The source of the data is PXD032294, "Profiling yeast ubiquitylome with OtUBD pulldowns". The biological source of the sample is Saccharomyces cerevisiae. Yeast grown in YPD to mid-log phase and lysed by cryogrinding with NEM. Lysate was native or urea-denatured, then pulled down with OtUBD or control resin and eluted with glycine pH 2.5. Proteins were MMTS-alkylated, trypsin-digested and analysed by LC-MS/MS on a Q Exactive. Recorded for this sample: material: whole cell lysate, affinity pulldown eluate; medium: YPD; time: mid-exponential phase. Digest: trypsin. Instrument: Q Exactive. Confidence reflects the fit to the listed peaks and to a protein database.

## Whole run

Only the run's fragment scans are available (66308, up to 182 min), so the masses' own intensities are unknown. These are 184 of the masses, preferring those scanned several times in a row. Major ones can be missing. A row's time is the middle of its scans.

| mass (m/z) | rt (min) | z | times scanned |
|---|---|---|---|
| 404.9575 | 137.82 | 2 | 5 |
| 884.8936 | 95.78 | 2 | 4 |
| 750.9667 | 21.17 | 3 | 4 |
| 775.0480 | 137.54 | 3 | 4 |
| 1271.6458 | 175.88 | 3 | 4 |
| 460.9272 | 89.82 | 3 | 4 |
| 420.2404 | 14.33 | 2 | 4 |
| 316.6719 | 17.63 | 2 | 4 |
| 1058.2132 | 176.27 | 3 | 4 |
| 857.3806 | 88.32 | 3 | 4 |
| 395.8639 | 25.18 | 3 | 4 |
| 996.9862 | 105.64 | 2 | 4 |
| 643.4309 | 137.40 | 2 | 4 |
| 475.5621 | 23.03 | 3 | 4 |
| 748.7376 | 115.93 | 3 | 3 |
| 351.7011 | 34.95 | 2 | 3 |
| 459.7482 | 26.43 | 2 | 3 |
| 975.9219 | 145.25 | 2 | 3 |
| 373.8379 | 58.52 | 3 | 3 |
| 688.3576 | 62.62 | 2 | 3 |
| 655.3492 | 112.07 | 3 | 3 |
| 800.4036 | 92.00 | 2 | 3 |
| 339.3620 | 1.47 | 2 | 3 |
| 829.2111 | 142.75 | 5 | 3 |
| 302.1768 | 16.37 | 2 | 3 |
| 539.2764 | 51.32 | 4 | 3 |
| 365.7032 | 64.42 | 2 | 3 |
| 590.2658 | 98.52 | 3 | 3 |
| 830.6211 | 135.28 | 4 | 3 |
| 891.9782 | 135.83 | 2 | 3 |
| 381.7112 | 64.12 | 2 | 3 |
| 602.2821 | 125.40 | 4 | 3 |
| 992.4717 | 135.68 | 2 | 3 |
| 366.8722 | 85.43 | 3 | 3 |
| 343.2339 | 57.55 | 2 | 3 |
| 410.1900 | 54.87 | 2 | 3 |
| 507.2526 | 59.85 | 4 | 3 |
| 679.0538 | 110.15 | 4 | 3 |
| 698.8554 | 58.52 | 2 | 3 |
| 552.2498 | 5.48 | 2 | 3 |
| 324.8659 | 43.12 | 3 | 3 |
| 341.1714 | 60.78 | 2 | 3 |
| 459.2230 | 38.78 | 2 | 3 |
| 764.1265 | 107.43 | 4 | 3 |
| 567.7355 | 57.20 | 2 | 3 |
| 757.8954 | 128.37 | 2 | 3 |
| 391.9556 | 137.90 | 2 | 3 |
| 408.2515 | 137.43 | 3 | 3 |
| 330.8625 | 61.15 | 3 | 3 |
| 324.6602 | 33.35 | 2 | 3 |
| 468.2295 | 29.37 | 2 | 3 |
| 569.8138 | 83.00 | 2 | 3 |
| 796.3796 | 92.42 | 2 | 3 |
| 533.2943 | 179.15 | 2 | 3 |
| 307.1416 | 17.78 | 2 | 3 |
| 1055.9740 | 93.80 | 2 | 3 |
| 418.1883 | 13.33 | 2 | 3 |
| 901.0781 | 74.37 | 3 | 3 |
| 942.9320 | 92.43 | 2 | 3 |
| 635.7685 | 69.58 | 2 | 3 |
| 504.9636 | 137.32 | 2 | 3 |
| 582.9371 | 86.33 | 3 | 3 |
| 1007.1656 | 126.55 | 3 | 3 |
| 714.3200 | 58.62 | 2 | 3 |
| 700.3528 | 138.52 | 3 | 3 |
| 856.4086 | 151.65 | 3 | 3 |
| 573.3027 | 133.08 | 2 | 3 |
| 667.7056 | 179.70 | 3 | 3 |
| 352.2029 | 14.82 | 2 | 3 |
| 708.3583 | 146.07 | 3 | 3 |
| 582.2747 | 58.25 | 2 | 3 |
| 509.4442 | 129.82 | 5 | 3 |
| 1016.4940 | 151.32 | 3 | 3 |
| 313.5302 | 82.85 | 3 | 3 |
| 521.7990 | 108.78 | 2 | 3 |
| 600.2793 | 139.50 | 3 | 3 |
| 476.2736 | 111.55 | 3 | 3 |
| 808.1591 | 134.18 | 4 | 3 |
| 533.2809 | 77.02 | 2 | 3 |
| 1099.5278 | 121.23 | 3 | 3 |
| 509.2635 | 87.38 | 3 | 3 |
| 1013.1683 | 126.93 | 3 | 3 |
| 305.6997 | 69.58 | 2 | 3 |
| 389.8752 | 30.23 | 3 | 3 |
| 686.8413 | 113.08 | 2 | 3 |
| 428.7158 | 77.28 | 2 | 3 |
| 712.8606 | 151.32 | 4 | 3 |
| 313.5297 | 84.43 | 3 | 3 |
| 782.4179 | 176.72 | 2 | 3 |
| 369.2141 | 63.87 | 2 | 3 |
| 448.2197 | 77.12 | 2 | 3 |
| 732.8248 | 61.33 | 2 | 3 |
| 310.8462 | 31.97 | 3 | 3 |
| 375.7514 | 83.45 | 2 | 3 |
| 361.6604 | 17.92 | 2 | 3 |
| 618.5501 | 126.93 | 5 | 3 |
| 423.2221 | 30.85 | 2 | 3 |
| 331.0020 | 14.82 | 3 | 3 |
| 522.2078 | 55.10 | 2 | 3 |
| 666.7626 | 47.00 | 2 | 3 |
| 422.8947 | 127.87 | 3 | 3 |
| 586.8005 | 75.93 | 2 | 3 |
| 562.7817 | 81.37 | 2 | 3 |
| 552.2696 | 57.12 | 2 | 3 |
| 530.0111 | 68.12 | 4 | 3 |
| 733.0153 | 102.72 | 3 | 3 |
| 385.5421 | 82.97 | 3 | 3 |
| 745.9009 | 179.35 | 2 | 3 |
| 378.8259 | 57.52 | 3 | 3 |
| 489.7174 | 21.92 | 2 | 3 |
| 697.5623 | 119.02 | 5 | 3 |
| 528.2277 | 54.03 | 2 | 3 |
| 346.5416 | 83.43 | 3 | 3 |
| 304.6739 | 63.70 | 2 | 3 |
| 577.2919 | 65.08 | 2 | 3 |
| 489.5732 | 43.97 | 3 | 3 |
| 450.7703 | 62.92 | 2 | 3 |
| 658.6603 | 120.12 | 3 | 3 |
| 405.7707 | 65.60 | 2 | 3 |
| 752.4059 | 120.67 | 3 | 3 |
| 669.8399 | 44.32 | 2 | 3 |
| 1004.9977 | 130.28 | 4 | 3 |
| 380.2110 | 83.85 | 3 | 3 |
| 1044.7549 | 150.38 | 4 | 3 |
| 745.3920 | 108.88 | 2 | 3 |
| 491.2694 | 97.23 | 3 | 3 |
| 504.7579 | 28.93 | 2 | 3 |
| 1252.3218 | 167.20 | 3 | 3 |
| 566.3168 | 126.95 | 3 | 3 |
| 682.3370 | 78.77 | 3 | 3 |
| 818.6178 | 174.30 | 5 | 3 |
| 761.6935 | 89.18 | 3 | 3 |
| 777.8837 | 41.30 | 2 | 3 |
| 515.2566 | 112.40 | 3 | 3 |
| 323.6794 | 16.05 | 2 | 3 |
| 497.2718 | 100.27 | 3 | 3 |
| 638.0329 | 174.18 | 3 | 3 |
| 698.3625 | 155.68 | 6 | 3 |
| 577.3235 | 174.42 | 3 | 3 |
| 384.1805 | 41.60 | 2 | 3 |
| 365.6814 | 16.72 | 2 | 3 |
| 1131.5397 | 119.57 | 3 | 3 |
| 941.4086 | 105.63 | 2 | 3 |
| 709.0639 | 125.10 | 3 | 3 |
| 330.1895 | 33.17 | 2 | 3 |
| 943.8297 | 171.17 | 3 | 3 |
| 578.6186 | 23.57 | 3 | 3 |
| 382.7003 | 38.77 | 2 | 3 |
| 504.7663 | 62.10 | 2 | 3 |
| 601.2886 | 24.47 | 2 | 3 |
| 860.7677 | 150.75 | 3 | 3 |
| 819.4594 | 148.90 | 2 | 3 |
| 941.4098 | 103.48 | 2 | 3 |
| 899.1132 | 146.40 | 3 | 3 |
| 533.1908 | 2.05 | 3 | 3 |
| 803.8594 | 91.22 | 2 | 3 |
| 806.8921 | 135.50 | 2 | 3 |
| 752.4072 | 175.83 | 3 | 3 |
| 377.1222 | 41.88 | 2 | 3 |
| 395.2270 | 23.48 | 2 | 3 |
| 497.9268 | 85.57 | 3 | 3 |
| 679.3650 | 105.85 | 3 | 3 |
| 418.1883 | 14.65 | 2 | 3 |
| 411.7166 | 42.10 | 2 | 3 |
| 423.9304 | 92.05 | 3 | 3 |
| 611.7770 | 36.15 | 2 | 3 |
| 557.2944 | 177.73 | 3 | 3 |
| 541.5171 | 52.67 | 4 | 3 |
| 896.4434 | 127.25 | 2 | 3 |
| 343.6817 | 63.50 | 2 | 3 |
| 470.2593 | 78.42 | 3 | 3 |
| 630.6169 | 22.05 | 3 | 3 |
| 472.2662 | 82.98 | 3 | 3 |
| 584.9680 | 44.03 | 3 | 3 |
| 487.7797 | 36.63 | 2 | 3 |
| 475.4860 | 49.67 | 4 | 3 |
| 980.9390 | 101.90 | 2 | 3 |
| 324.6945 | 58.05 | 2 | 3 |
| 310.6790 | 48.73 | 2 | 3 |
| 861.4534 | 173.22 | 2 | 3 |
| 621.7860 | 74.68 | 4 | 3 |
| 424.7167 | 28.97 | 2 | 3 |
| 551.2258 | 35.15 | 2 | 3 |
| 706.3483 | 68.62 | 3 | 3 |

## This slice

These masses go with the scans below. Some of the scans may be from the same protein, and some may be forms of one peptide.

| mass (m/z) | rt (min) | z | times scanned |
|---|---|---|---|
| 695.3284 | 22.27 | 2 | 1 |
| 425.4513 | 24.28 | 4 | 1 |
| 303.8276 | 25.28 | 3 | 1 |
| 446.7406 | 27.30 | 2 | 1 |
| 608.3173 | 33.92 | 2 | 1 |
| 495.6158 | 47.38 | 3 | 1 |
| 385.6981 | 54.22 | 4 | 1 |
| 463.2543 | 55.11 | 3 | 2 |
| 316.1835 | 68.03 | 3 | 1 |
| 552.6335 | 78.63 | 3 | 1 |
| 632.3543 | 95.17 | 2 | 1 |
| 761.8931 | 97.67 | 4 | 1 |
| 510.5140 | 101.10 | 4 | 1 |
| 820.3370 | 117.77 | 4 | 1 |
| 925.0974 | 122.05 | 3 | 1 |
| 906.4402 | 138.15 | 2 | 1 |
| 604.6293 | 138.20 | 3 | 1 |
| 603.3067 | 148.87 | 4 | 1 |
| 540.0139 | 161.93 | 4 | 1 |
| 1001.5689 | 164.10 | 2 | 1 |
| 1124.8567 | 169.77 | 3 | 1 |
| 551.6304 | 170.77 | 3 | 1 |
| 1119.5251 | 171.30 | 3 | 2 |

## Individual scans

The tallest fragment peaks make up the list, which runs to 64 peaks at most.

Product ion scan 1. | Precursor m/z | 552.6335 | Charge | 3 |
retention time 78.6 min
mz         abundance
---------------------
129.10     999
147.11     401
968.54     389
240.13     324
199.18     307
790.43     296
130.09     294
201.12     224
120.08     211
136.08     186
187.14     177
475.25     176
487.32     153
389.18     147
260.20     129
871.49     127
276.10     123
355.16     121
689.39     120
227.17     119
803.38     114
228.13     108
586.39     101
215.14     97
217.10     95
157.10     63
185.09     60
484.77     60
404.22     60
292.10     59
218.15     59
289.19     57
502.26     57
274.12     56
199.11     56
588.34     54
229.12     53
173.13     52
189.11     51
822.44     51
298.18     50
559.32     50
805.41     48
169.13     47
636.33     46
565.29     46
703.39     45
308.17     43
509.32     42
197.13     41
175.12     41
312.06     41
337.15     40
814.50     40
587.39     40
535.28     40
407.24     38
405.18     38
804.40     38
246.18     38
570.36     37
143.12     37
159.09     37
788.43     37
Assignment: no peptide assigned

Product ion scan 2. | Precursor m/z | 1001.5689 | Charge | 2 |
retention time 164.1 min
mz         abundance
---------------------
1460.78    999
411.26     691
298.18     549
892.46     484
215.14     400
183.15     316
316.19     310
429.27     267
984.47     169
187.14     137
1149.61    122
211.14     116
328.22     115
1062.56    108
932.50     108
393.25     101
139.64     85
Assignment: TITILPITSGLPVEAFAMK (good, 90%)
From: Lysophospholipase NTE1 (NTE1, Q04958)
Fragment ions:
y8: 892.46
y10: 1062.56
y11: 1149.61
y14: 1460.78
b2: 215.14
b3: 316.19
b4: 429.27
b3-H2O: 298.18
b4-H2O: 411.26
a2: 187.14
int. LP-CO: 183.15
int. LP: 211.14
int. ITI: 328.22

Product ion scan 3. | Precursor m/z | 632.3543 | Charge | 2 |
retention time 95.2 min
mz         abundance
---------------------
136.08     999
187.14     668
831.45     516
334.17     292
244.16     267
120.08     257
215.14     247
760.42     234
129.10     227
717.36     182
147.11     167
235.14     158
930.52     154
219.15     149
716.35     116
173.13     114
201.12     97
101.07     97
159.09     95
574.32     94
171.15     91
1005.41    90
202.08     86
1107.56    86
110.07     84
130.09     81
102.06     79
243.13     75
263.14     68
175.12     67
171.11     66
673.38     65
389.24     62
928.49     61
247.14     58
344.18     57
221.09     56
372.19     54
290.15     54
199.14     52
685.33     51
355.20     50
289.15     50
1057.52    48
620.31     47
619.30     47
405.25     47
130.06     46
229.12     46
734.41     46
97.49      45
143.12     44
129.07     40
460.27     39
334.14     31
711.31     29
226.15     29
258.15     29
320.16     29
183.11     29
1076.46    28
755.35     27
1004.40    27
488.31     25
Assignment: LGYVASVNALEK (good, 90%)
From: Lysophospholipase NTE1 (NTE1, Q04958)
Fragment ions:
y1: 147.11
y3: 389.24
y4: 460.27
y5: 574.32
y6: 673.38
y7: 760.42
y8: 831.45
y9: 930.52
b2: 171.11
b3: 334.17
y1-H2O: 129.10
y1-NH3: 130.09
y2-H2O: 258.15
a2: 143.12
int. GYV: 320.16
int. ASVN: 372.19
E immonium: 102.06
Y immonium: 136.08

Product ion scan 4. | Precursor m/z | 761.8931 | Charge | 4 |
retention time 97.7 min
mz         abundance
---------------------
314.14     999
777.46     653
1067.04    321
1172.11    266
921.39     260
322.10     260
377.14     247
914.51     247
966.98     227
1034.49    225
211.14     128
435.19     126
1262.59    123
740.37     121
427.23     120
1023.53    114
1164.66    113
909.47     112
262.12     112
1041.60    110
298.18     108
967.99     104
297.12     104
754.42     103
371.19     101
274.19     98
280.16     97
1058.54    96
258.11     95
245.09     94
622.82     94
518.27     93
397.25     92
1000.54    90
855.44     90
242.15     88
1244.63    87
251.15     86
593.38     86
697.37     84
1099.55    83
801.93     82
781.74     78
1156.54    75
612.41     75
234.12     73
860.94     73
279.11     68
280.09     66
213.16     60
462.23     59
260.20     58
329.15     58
Assignment: NAQLSTSPLSLDNTSVHDHIHPSPVHLK (firm, 99%)
From: Lysophospholipase NTE1 (NTE1, Q04958)
Fragment ions:
y2: 260.20
y3: 397.25
y5: 593.38
y7: 777.46
y8: 914.51
y10: 1164.66
y14(2+): 801.93
y16(2+): 909.47
y17(2+): 966.98
y18(2+): 1023.53
y19(2+): 1067.04
y21(2+): 1172.11
y21(3+): 781.74
b3: 314.14
b4: 427.23
y19-NH3(2+): 1058.54
b3-NH3: 297.12
int. PL: 211.14
int. QL: 242.15
int. HI: 251.15
int. SPL-H2O: 280.16
int. SPL: 298.18
int. PSPVH: 518.27

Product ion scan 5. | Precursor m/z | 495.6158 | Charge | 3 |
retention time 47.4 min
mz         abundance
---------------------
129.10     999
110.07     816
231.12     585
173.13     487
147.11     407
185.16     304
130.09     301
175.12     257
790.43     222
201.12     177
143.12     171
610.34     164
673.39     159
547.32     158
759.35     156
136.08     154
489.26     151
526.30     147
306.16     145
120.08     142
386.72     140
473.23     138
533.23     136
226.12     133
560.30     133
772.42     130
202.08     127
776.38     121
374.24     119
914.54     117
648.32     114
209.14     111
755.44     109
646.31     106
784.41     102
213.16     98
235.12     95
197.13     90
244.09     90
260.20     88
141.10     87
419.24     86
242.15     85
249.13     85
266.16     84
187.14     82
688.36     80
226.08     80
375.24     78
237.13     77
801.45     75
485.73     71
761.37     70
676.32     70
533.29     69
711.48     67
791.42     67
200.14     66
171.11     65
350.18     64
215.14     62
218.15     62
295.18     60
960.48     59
Assignment: QVITEQIANDLIK (good, 90%)
From: Nuclear mRNA export factor (SAC3, A6ZYB7)
Fragment ions:
y1: 147.11
y2: 260.20
y3(2+): 187.14
y6: 673.39
y1-H2O: 129.10
y1-NH3: 130.09
a2: 200.14

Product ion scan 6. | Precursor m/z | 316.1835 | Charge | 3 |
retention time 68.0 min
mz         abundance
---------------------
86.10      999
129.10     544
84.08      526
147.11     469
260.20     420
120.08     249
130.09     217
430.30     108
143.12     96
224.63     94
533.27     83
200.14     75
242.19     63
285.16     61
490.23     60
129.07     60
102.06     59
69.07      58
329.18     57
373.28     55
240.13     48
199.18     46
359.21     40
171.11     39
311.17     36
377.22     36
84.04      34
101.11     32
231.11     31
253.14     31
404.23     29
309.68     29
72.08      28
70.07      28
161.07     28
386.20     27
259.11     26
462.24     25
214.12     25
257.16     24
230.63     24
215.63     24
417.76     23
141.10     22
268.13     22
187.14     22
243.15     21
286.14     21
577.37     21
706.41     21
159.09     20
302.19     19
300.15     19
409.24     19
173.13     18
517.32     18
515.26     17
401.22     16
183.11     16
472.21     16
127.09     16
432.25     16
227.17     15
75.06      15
Assignment: SALGMNLLK (good, 85%) or none of these (speculative, 15%)
From: Uncharacterized protein YNL108C (YNL108C, P53929)
Fragment ions:
y1: 147.11
y2: 260.20
y3: 373.28
y3(2+): 187.14
y5(2+): 309.68
b4: 329.18
y1-H2O: 129.10
y1-NH3: 130.09
y2-H2O: 242.19
b4-H2O: 311.17
int. LG-CO: 143.12
int. LG: 171.11
int. LL-CO: 199.18
int. LL: 227.17
K-NH3 immonium: 84.08
L/I immonium: 86.10
K immonium: 101.11

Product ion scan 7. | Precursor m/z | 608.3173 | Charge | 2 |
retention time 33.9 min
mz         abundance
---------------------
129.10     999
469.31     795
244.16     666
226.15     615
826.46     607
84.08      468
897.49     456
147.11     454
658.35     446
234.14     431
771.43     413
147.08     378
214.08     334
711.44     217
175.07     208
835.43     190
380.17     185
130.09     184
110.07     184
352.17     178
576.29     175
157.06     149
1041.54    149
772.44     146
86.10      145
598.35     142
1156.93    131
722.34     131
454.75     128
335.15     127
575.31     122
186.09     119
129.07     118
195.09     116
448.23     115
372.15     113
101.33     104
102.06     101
Assignment: SSGSADLEPKPK (firm, 99%)
From: Lysophospholipase NTE1 (NTE1, Q04958)
Fragment ions:
y1: 147.11
y2: 244.16
y4: 469.31
y5: 598.35
y6: 711.44
y7: 826.46
y8: 897.49
b2: 175.07
y1-H2O: 129.10
y1-NH3: 130.09
y2-H2O: 226.15
b2-H2O: 157.06
b3-H2O: 214.08
b5-H2O: 372.15
a2: 147.08
K-NH3 immonium: 84.08
L/I immonium: 86.10
E immonium: 102.06

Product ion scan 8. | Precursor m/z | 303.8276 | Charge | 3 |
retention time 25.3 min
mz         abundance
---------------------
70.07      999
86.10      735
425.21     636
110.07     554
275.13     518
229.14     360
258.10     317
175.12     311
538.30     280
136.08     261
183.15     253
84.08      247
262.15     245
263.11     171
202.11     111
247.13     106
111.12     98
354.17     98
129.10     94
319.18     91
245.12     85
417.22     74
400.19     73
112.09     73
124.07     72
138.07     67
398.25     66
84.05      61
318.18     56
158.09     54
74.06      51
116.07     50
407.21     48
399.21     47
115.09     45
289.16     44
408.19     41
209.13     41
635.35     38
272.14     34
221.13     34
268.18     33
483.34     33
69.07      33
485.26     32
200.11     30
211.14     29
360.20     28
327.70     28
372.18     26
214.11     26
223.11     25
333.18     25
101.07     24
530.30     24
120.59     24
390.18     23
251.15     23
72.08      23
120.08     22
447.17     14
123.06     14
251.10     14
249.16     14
Assignment: HHPLYSR (firm, 99%)
From: Heat shock protein 42 (HSP42, Q12329)
Fragment ions:
y1: 175.12
y2: 262.15
y3: 425.21
y4: 538.30
y5: 635.35
y5(2+): 318.18
b2: 275.13
b2(2+): 138.07
b3: 372.18
b4: 485.26
y1-NH3: 158.09
y2-NH3: 245.12
y3-H2O: 407.21
y3-NH3: 408.19
b3-H2O: 354.17
a2: 247.13
int. PL-CO: 183.15
int. PL: 211.14
int. YS-CO: 223.11
int. YS: 251.10
P immonium: 70.07
L/I immonium: 86.10
H immonium: 110.07
R-NH3 immonium: 112.09
Y immonium: 136.08

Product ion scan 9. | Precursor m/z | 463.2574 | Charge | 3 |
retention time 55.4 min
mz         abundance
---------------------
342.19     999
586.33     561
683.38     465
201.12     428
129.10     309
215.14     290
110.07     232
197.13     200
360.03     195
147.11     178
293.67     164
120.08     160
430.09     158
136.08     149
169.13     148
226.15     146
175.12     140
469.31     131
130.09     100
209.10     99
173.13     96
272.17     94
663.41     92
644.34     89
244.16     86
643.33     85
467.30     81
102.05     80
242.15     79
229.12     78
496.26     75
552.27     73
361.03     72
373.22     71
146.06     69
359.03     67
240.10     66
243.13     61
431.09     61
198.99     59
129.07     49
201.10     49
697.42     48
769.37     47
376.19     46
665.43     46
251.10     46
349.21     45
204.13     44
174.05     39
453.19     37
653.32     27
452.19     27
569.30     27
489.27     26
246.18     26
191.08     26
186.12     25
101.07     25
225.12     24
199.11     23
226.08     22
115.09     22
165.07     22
Assignment: unassigned

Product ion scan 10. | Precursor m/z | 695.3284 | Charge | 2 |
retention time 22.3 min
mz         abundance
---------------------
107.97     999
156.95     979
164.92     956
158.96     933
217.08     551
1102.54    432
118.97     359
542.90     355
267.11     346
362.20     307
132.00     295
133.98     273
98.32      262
Assignment: SEAPKEEAGETNK (good, 90%)
From: Heat shock protein 42 (HSP42, Q12329)
Fragment ions:
y3: 362.20
y10: 1102.54
b2: 217.08

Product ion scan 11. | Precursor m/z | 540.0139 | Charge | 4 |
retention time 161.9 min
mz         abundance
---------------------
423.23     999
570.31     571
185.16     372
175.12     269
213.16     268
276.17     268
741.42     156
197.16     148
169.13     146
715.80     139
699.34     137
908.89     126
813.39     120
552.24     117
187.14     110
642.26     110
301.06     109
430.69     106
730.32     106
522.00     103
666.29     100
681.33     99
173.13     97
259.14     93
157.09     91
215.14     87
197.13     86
Assignment: no confident match

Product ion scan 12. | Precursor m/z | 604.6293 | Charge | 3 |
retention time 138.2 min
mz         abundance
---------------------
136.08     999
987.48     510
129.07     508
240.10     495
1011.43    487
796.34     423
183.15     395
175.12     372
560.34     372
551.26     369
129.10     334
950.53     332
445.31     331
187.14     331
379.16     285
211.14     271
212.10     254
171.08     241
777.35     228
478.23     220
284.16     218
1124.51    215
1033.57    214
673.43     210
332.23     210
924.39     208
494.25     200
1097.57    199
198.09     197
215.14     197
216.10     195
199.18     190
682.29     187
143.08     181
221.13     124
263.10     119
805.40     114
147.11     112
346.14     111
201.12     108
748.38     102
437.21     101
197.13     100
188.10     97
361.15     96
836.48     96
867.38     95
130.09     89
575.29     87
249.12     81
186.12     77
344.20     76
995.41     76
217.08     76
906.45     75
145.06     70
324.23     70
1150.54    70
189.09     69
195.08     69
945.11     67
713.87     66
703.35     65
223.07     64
Assignment: NTYVPILSGANMNFDR (firm, 99%)
From: Threonine dehydratase, mitochondrial (ILV1, P00927)
Fragment ions:
y1: 175.12
y3: 437.21
y4: 551.26
y5: 682.29
y6: 796.34
y7: 867.38
y8: 924.39
y9: 1011.43
y10: 1124.51
b2: 216.10
b3: 379.16
b4: 478.23
b5: 575.29
b2-H2O: 198.09
b3-H2O: 361.15
a2: 188.10
int. PIL: 324.23
Y immonium: 136.08

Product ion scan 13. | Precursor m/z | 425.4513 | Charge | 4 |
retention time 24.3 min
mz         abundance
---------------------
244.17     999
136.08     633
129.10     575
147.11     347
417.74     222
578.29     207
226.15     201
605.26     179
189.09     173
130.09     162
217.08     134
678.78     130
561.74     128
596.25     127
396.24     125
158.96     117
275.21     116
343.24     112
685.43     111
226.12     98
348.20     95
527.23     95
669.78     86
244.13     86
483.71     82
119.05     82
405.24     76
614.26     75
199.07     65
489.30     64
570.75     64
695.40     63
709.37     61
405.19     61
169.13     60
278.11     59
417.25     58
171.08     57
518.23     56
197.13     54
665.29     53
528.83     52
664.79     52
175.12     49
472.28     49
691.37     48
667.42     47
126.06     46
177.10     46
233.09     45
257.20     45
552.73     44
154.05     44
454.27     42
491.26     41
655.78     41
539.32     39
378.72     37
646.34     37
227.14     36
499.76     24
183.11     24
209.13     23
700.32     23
Assignment: YNEHRHESSSEVPK (firm, 99%)
From: Threonine dehydratase, mitochondrial (ILV1, P00927)
Fragment ions:
y1: 147.11
y2: 244.17
y3: 343.24
y4: 472.28
y6: 646.34
y10(2+): 578.29
b2: 278.11
b5: 700.32
b7(2+): 483.71
b8(2+): 527.23
b9(2+): 570.75
b10(2+): 614.26
b11(2+): 678.78
b13(3+): 518.23
y1-H2O: 129.10
y1-NH3: 130.09
y2-H2O: 226.15
y2-NH3: 227.14
y4-H2O: 454.27
b9-H2O(2+): 561.74
b10-H2O(2+): 605.26
b11-H2O(2+): 669.78
int. VP-CO: 169.13
int. ES-CO: 189.09
int. VP: 197.13
int. ES-H2O: 199.07
int. ES: 217.08
Y immonium: 136.08

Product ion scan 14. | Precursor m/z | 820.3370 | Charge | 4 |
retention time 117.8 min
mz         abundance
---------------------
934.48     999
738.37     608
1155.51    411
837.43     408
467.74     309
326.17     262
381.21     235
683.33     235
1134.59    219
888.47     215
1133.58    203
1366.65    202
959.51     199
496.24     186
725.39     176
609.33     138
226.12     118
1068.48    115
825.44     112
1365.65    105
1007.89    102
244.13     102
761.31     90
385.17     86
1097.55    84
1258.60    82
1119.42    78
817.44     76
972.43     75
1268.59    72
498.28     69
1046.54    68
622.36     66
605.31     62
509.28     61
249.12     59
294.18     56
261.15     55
Assignment: DKWSEDENDTEEQHSNSC[+45.9877]YPVEIDSFK with an M+1 precursor (good, 85%) or none of these (speculative, 15%)
From: Protein SLM4 (SLM4, P38247)
Fragment ions:
y2: 294.18
y3: 381.21
y4: 496.24
y5: 609.33
y6: 738.37
y7: 837.43
y8: 934.48
y8(2+): 467.74
y9: 1097.55
b2: 244.13
b6: 761.31
b9: 1119.42
b2-H2O: 226.12
b17-NH3(2+): 1007.89
int. PVE: 326.17

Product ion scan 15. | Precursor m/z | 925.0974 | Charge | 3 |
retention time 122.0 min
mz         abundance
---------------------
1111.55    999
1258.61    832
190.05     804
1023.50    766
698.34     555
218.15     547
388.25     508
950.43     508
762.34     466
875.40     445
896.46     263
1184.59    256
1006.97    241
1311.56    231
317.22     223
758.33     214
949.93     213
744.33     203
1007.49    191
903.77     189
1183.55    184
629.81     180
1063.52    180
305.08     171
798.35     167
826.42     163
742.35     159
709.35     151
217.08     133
Assignment: [+42.0106]-M[+15.9949]DTDKLISEAESHFSQGNHAEAVAK (firm, 99%)
From: [PIN+] prion protein RNQ1 (RNQ1, P25367)
Fragment ions:
y2: 218.15
y3: 317.22
y4: 388.25
y9: 896.46
y11: 1111.55
y12: 1258.61
y12(2+): 629.81
y13(2+): 698.34
y18(2+): 949.93
y22(2+): 1184.59
b1: 190.05
b2: 305.08
b6: 762.34
b7: 875.40
b13(2+): 758.33
y10-NH3: 1007.49
b6-H2O: 744.33
int. DT: 217.08

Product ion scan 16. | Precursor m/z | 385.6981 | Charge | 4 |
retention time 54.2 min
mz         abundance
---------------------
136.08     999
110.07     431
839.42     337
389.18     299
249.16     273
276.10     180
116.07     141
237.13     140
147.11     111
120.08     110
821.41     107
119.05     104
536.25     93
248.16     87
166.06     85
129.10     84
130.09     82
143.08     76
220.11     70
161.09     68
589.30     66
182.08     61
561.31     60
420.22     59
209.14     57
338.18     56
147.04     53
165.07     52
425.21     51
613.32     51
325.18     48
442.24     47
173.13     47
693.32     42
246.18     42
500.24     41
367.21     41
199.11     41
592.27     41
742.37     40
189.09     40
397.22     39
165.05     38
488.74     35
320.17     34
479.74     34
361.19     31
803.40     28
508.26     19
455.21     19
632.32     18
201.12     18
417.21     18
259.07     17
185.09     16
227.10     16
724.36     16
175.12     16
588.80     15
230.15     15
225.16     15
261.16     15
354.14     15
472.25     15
Assignment: YISTVHPEIDHTK (good, 90%)
From: Threonine dehydratase, mitochondrial (ILV1, P00927)
Fragment ions:
y1: 147.11
y2: 248.16
y4: 500.24
y5: 613.32
y6: 742.37
y7: 839.42
y7(2+): 420.22
y8(2+): 488.74
y10(2+): 588.80
y11(2+): 632.32
y1-H2O: 129.10
y1-NH3: 130.09
y2-H2O: 230.15
y2-NH3(2+): 116.07
y3-H2O: 367.21
y6-H2O: 724.36
y7-H2O: 821.41
y8-H2O(2+): 479.74
a2: 249.16
int. ST-CO: 161.09
int. IS-CO: 173.13
int. ST: 189.09
int. PE-CO: 199.11
int. IS: 201.12
int. VH-CO: 209.14
int. PE: 227.10
int. VH: 237.13
int. TVH-H2O: 320.17
int. TVH: 338.18
int. STVH: 425.21
int. PEID: 455.21
int. PEIDH: 592.27
int. PEIDHT: 693.32
H immonium: 110.07
Y immonium: 136.08

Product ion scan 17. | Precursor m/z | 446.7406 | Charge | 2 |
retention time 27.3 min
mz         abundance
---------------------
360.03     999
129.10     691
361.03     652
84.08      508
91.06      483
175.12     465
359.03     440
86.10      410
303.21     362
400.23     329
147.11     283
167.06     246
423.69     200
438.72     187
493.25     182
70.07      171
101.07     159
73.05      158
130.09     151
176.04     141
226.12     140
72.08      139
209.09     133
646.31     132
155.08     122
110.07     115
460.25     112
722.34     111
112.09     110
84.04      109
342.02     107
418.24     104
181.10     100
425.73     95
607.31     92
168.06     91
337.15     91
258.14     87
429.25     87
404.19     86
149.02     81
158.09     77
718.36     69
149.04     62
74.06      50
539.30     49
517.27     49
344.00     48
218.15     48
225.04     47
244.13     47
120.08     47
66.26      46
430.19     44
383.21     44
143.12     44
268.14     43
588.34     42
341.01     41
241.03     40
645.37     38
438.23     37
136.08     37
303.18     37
Assignment: [-17.0265]-QPQRPQR (firm, 99%)
From: Heat shock protein 42 (HSP42, Q12329)
Fragment ions:
y1: 175.12
y2: 303.18
y3: 400.23
b2: 209.09
b3: 337.15
b4: 493.25
b6: 718.36
y1-NH3: 158.09
y3-NH3: 383.21
y4-NH3: 539.30
a1: 84.04
a2: 181.10
prec-NH3(2+): 438.23
P immonium: 70.07
Q immonium: 101.07
R-NH3 immonium: 112.09

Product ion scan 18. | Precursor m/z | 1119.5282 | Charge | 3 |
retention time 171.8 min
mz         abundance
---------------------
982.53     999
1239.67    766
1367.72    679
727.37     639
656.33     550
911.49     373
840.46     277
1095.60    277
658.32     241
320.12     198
Assignment: GFDVGTVMSMLSGSGGGSQSM[+15.9949]GASGLAALASQFFK (speculative, 35%) or GFDVGTVMSM[+15.9949]LSGSGGGSQSMGASGLAALASQFFK (speculative, 35%) or GFDVGTVM[+15.9949]SMLSGSGGGSQSMGASGLAALASQFFK (speculative, 20%)
From: [PIN+] prion protein RNQ1 (RNQ1, P25367)
Fragment ions for the leading candidate:
y5: 656.33
y6: 727.37
y7: 840.46
y8: 911.49
y9: 982.53
y10: 1095.60
y12: 1239.67
y14: 1367.72
b3: 320.12
b7-H2O: 658.32

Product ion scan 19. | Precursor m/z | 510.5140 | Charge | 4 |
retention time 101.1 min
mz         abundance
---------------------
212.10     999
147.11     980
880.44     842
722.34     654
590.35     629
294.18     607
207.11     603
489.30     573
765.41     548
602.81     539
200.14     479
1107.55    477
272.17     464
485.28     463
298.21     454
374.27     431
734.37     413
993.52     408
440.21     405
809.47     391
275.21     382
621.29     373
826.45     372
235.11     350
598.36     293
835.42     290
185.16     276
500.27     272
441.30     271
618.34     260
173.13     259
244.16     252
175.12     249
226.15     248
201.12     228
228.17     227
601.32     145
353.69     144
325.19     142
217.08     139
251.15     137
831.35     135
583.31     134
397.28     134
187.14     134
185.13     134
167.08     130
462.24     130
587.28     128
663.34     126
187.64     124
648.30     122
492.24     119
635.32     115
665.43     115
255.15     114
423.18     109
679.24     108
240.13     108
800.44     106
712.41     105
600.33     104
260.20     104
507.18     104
Assignment: AYKEELTPNLDFEDVKK (firm, 99%)
From: Lysophospholipase NTE1 (NTE1, Q04958)
Fragment ions:
y1: 147.11
y2: 275.21
y3: 374.27
y3(2+): 187.64
y4: 489.30
y5: 618.34
y6: 765.41
y7: 880.44
y8: 993.52
y9: 1107.55
y10(2+): 602.81
b2: 235.11
b4: 492.24
b5: 621.29
b6: 734.37
b7: 835.42
y5-H2O: 600.33
y5-NH3: 601.32
a2: 207.11
int. PN: 212.10
int. VK: 228.17
int. PNL: 325.19
int. PNLD: 440.21
int. KEEL: 500.27
int. PNLDF: 587.28

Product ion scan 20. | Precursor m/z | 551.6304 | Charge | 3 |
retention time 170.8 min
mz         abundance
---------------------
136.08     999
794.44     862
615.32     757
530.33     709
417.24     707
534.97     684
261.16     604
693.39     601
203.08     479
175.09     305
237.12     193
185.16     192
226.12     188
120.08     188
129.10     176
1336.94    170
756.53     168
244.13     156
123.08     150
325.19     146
Assignment: MALVEAMLTYLGVNK (firm, 99%)
From: Lysophospholipase NTE1 (NTE1, Q04958)
Fragment ions:
y2: 261.16
y4: 417.24
y5: 530.33
y6: 693.39
y7: 794.44
b2: 203.08
b6: 615.32
y1-H2O: 129.10
y2-NH3: 244.13
a2: 175.09
Y immonium: 136.08

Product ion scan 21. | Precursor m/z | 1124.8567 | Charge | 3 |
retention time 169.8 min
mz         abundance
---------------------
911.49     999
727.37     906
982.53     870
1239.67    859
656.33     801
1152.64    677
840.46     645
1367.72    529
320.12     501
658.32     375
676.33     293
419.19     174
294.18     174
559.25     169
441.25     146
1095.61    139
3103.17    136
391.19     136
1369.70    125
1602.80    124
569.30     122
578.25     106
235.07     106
Assignment: GFDVGTVMSM[+15.9949]LSGSGGGSQSM[+15.9949]GASGLAALASQFFK (tentative, 60%) or GFDVGTVM[+15.9949]SM[+15.9949]LSGSGGGSQSMGASGLAALASQFFK (speculative, 15%) or GFDVGTVM[+15.9949]SMLSGSGGGSQSM[+15.9949]GASGLAALASQFFK (speculative, 15%)
From: [PIN+] prion protein RNQ1 (RNQ1, P25367)
Fragment ions for the leading candidate:
y2: 294.18
y3: 441.25
y4: 569.30
y5: 656.33
y6: 727.37
y7: 840.46
y8: 911.49
y9: 982.53
y10: 1095.61
y11: 1152.64
y12: 1239.67
y14: 1367.72
b3: 320.12
b4: 419.19
b7: 676.33
b6-H2O: 559.25
b7-H2O: 658.32
a4: 391.19
int. SM[+15.9949]: 235.07

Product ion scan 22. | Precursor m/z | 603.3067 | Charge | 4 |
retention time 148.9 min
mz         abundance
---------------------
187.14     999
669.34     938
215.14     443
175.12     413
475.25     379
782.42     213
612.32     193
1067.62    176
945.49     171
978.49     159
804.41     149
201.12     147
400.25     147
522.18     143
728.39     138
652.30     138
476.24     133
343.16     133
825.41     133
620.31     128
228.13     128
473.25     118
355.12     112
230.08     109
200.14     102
Assignment: ELIKDFFTLNDEYIGHVSNR (good, 90%)
From: Uncharacterized ATP-dependent helicase IRC5 (IRC5, P43610)
Fragment ions:
y1: 175.12
y4: 475.25
y5: 612.32
y6: 669.34
y7: 782.42
y8: 945.49
y8(2+): 473.25
y11(2+): 652.30
b6-H2O: 728.39
a2: 215.14
int. LN-CO: 200.14
int. LN: 228.13
int. ND: 230.08
int. LND: 343.16
int. NDEY: 522.18

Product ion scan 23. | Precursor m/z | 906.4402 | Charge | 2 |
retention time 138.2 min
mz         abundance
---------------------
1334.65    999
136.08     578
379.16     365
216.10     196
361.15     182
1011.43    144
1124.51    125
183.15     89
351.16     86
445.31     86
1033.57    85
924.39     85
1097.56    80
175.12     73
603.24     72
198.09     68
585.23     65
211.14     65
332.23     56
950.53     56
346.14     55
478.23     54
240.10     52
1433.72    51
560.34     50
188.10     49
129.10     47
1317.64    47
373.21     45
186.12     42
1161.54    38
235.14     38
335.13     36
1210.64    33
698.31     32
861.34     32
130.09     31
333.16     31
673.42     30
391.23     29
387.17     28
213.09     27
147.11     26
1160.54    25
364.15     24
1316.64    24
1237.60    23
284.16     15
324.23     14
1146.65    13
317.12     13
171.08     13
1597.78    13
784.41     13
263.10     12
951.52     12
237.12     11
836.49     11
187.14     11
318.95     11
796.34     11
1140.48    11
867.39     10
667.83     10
The same neutral mass as scan 12, at another charge and at about the same time. Recurring here: scan 12's b2, b3, b4, y1, y6, y8, y9 and y10.
Assignment: NTYVPILSGANMNFDR (firm, 99%)
From: Threonine dehydratase, mitochondrial (ILV1, P00927)
Fragment ions:
y1: 175.12
y6: 796.34
y8: 924.39
y9: 1011.43
y10: 1124.51
y11: 1237.60
y12: 1334.65
y12(2+): 667.83
y13: 1433.72
b2: 216.10
b3: 379.16
b4: 478.23
y12-H2O: 1316.64
y12-NH3: 1317.64
b2-H2O: 198.09
b3-H2O: 361.15
b7-NH3: 784.41
a2: 188.10
a3: 351.16
int. PI-CO: 183.15
int. PI: 211.14
int. FD: 263.10
int. ANM: 317.12
int. PIL: 324.23
Y immonium: 136.08

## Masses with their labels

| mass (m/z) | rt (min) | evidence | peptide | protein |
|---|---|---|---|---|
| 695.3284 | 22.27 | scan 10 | SEAPKEEAGETNK | HSP42 |
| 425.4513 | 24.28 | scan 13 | YNEHRHESSSEVPK | ILV1 |
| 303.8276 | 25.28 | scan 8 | HHPLYSR | HSP42 |
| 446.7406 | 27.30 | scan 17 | [-17.0265]-QPQRPQR | HSP42 |
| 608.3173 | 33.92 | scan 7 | SSGSADLEPKPK | NTE1 |
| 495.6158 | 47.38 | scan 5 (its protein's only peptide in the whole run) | QVITEQIANDLIK | SAC3 (rests on one peptide) |
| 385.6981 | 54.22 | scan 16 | YISTVHPEIDHTK | ILV1 |
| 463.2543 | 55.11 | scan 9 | unknown | - |
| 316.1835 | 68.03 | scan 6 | SALGMNLLK | YNL108C |
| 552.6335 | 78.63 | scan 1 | unknown | - |
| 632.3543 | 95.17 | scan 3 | LGYVASVNALEK | NTE1 |
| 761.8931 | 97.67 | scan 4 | NAQLSTSPLSLDNTSVHDHIHPSPVHLK | NTE1 |
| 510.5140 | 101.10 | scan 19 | AYKEELTPNLDFEDVKK | NTE1 |
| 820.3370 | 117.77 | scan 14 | DKWSEDENDTEEQHSNSC[+45.9877]YPVEIDSFK with an M+1 precursor | SLM4 |
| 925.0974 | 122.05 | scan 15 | [+42.0106]-M[+15.9949]DTDKLISEAESHFSQGNHAEAVAK | RNQ1 |
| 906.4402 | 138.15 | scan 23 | NTYVPILSGANMNFDR | ILV1 |
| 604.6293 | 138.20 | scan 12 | NTYVPILSGANMNFDR | ILV1 |
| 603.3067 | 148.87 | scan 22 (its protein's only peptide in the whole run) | ELIKDFFTLNDEYIGHVSNR | IRC5 (rests on one peptide) |
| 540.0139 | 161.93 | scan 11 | unknown | - |
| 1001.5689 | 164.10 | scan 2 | TITILPITSGLPVEAFAMK | NTE1 |
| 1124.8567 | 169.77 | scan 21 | GFDVGTVMSM[+15.9949]LSGSGGGSQSM[+15.9949]GASGLAALASQFFK (site uncertain) | RNQ1 |
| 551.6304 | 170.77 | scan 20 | MALVEAMLTYLGVNK | NTE1 |
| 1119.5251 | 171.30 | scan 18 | GFDVGTVMSMLSGSGGGSQSM[+15.9949]GASGLAALASQFFK (site uncertain) | RNQ1 |

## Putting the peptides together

- Scans 2, 3, 4, 7, 19 and 20: 6 peptides of Lysophospholipase NTE1 (NTE1, Q04958). These scans cover residues 498-509, 639-666, 695-709, 797-813, 1127-1145 and 1593-1604 of its 1679 residues.
- Scans 8, 10 and 17: 3 peptides of Heat shock protein 42 (HSP42, Q12329). These scans cover residues 32-38, 55-61 and 182-194 of its 375 residues.
- Scans 12, 13, 16 and 23: 3 peptides of Threonine dehydratase, mitochondrial (ILV1, P00927). These scans cover residues 349-377 and 425-438 of its 576 residues.
- Scans 15, 18 and 21: 2 peptides of [PIN+] prion protein RNQ1 (RNQ1, P25367). These scans cover residues 1-25 and 113-147 of its 405 residues.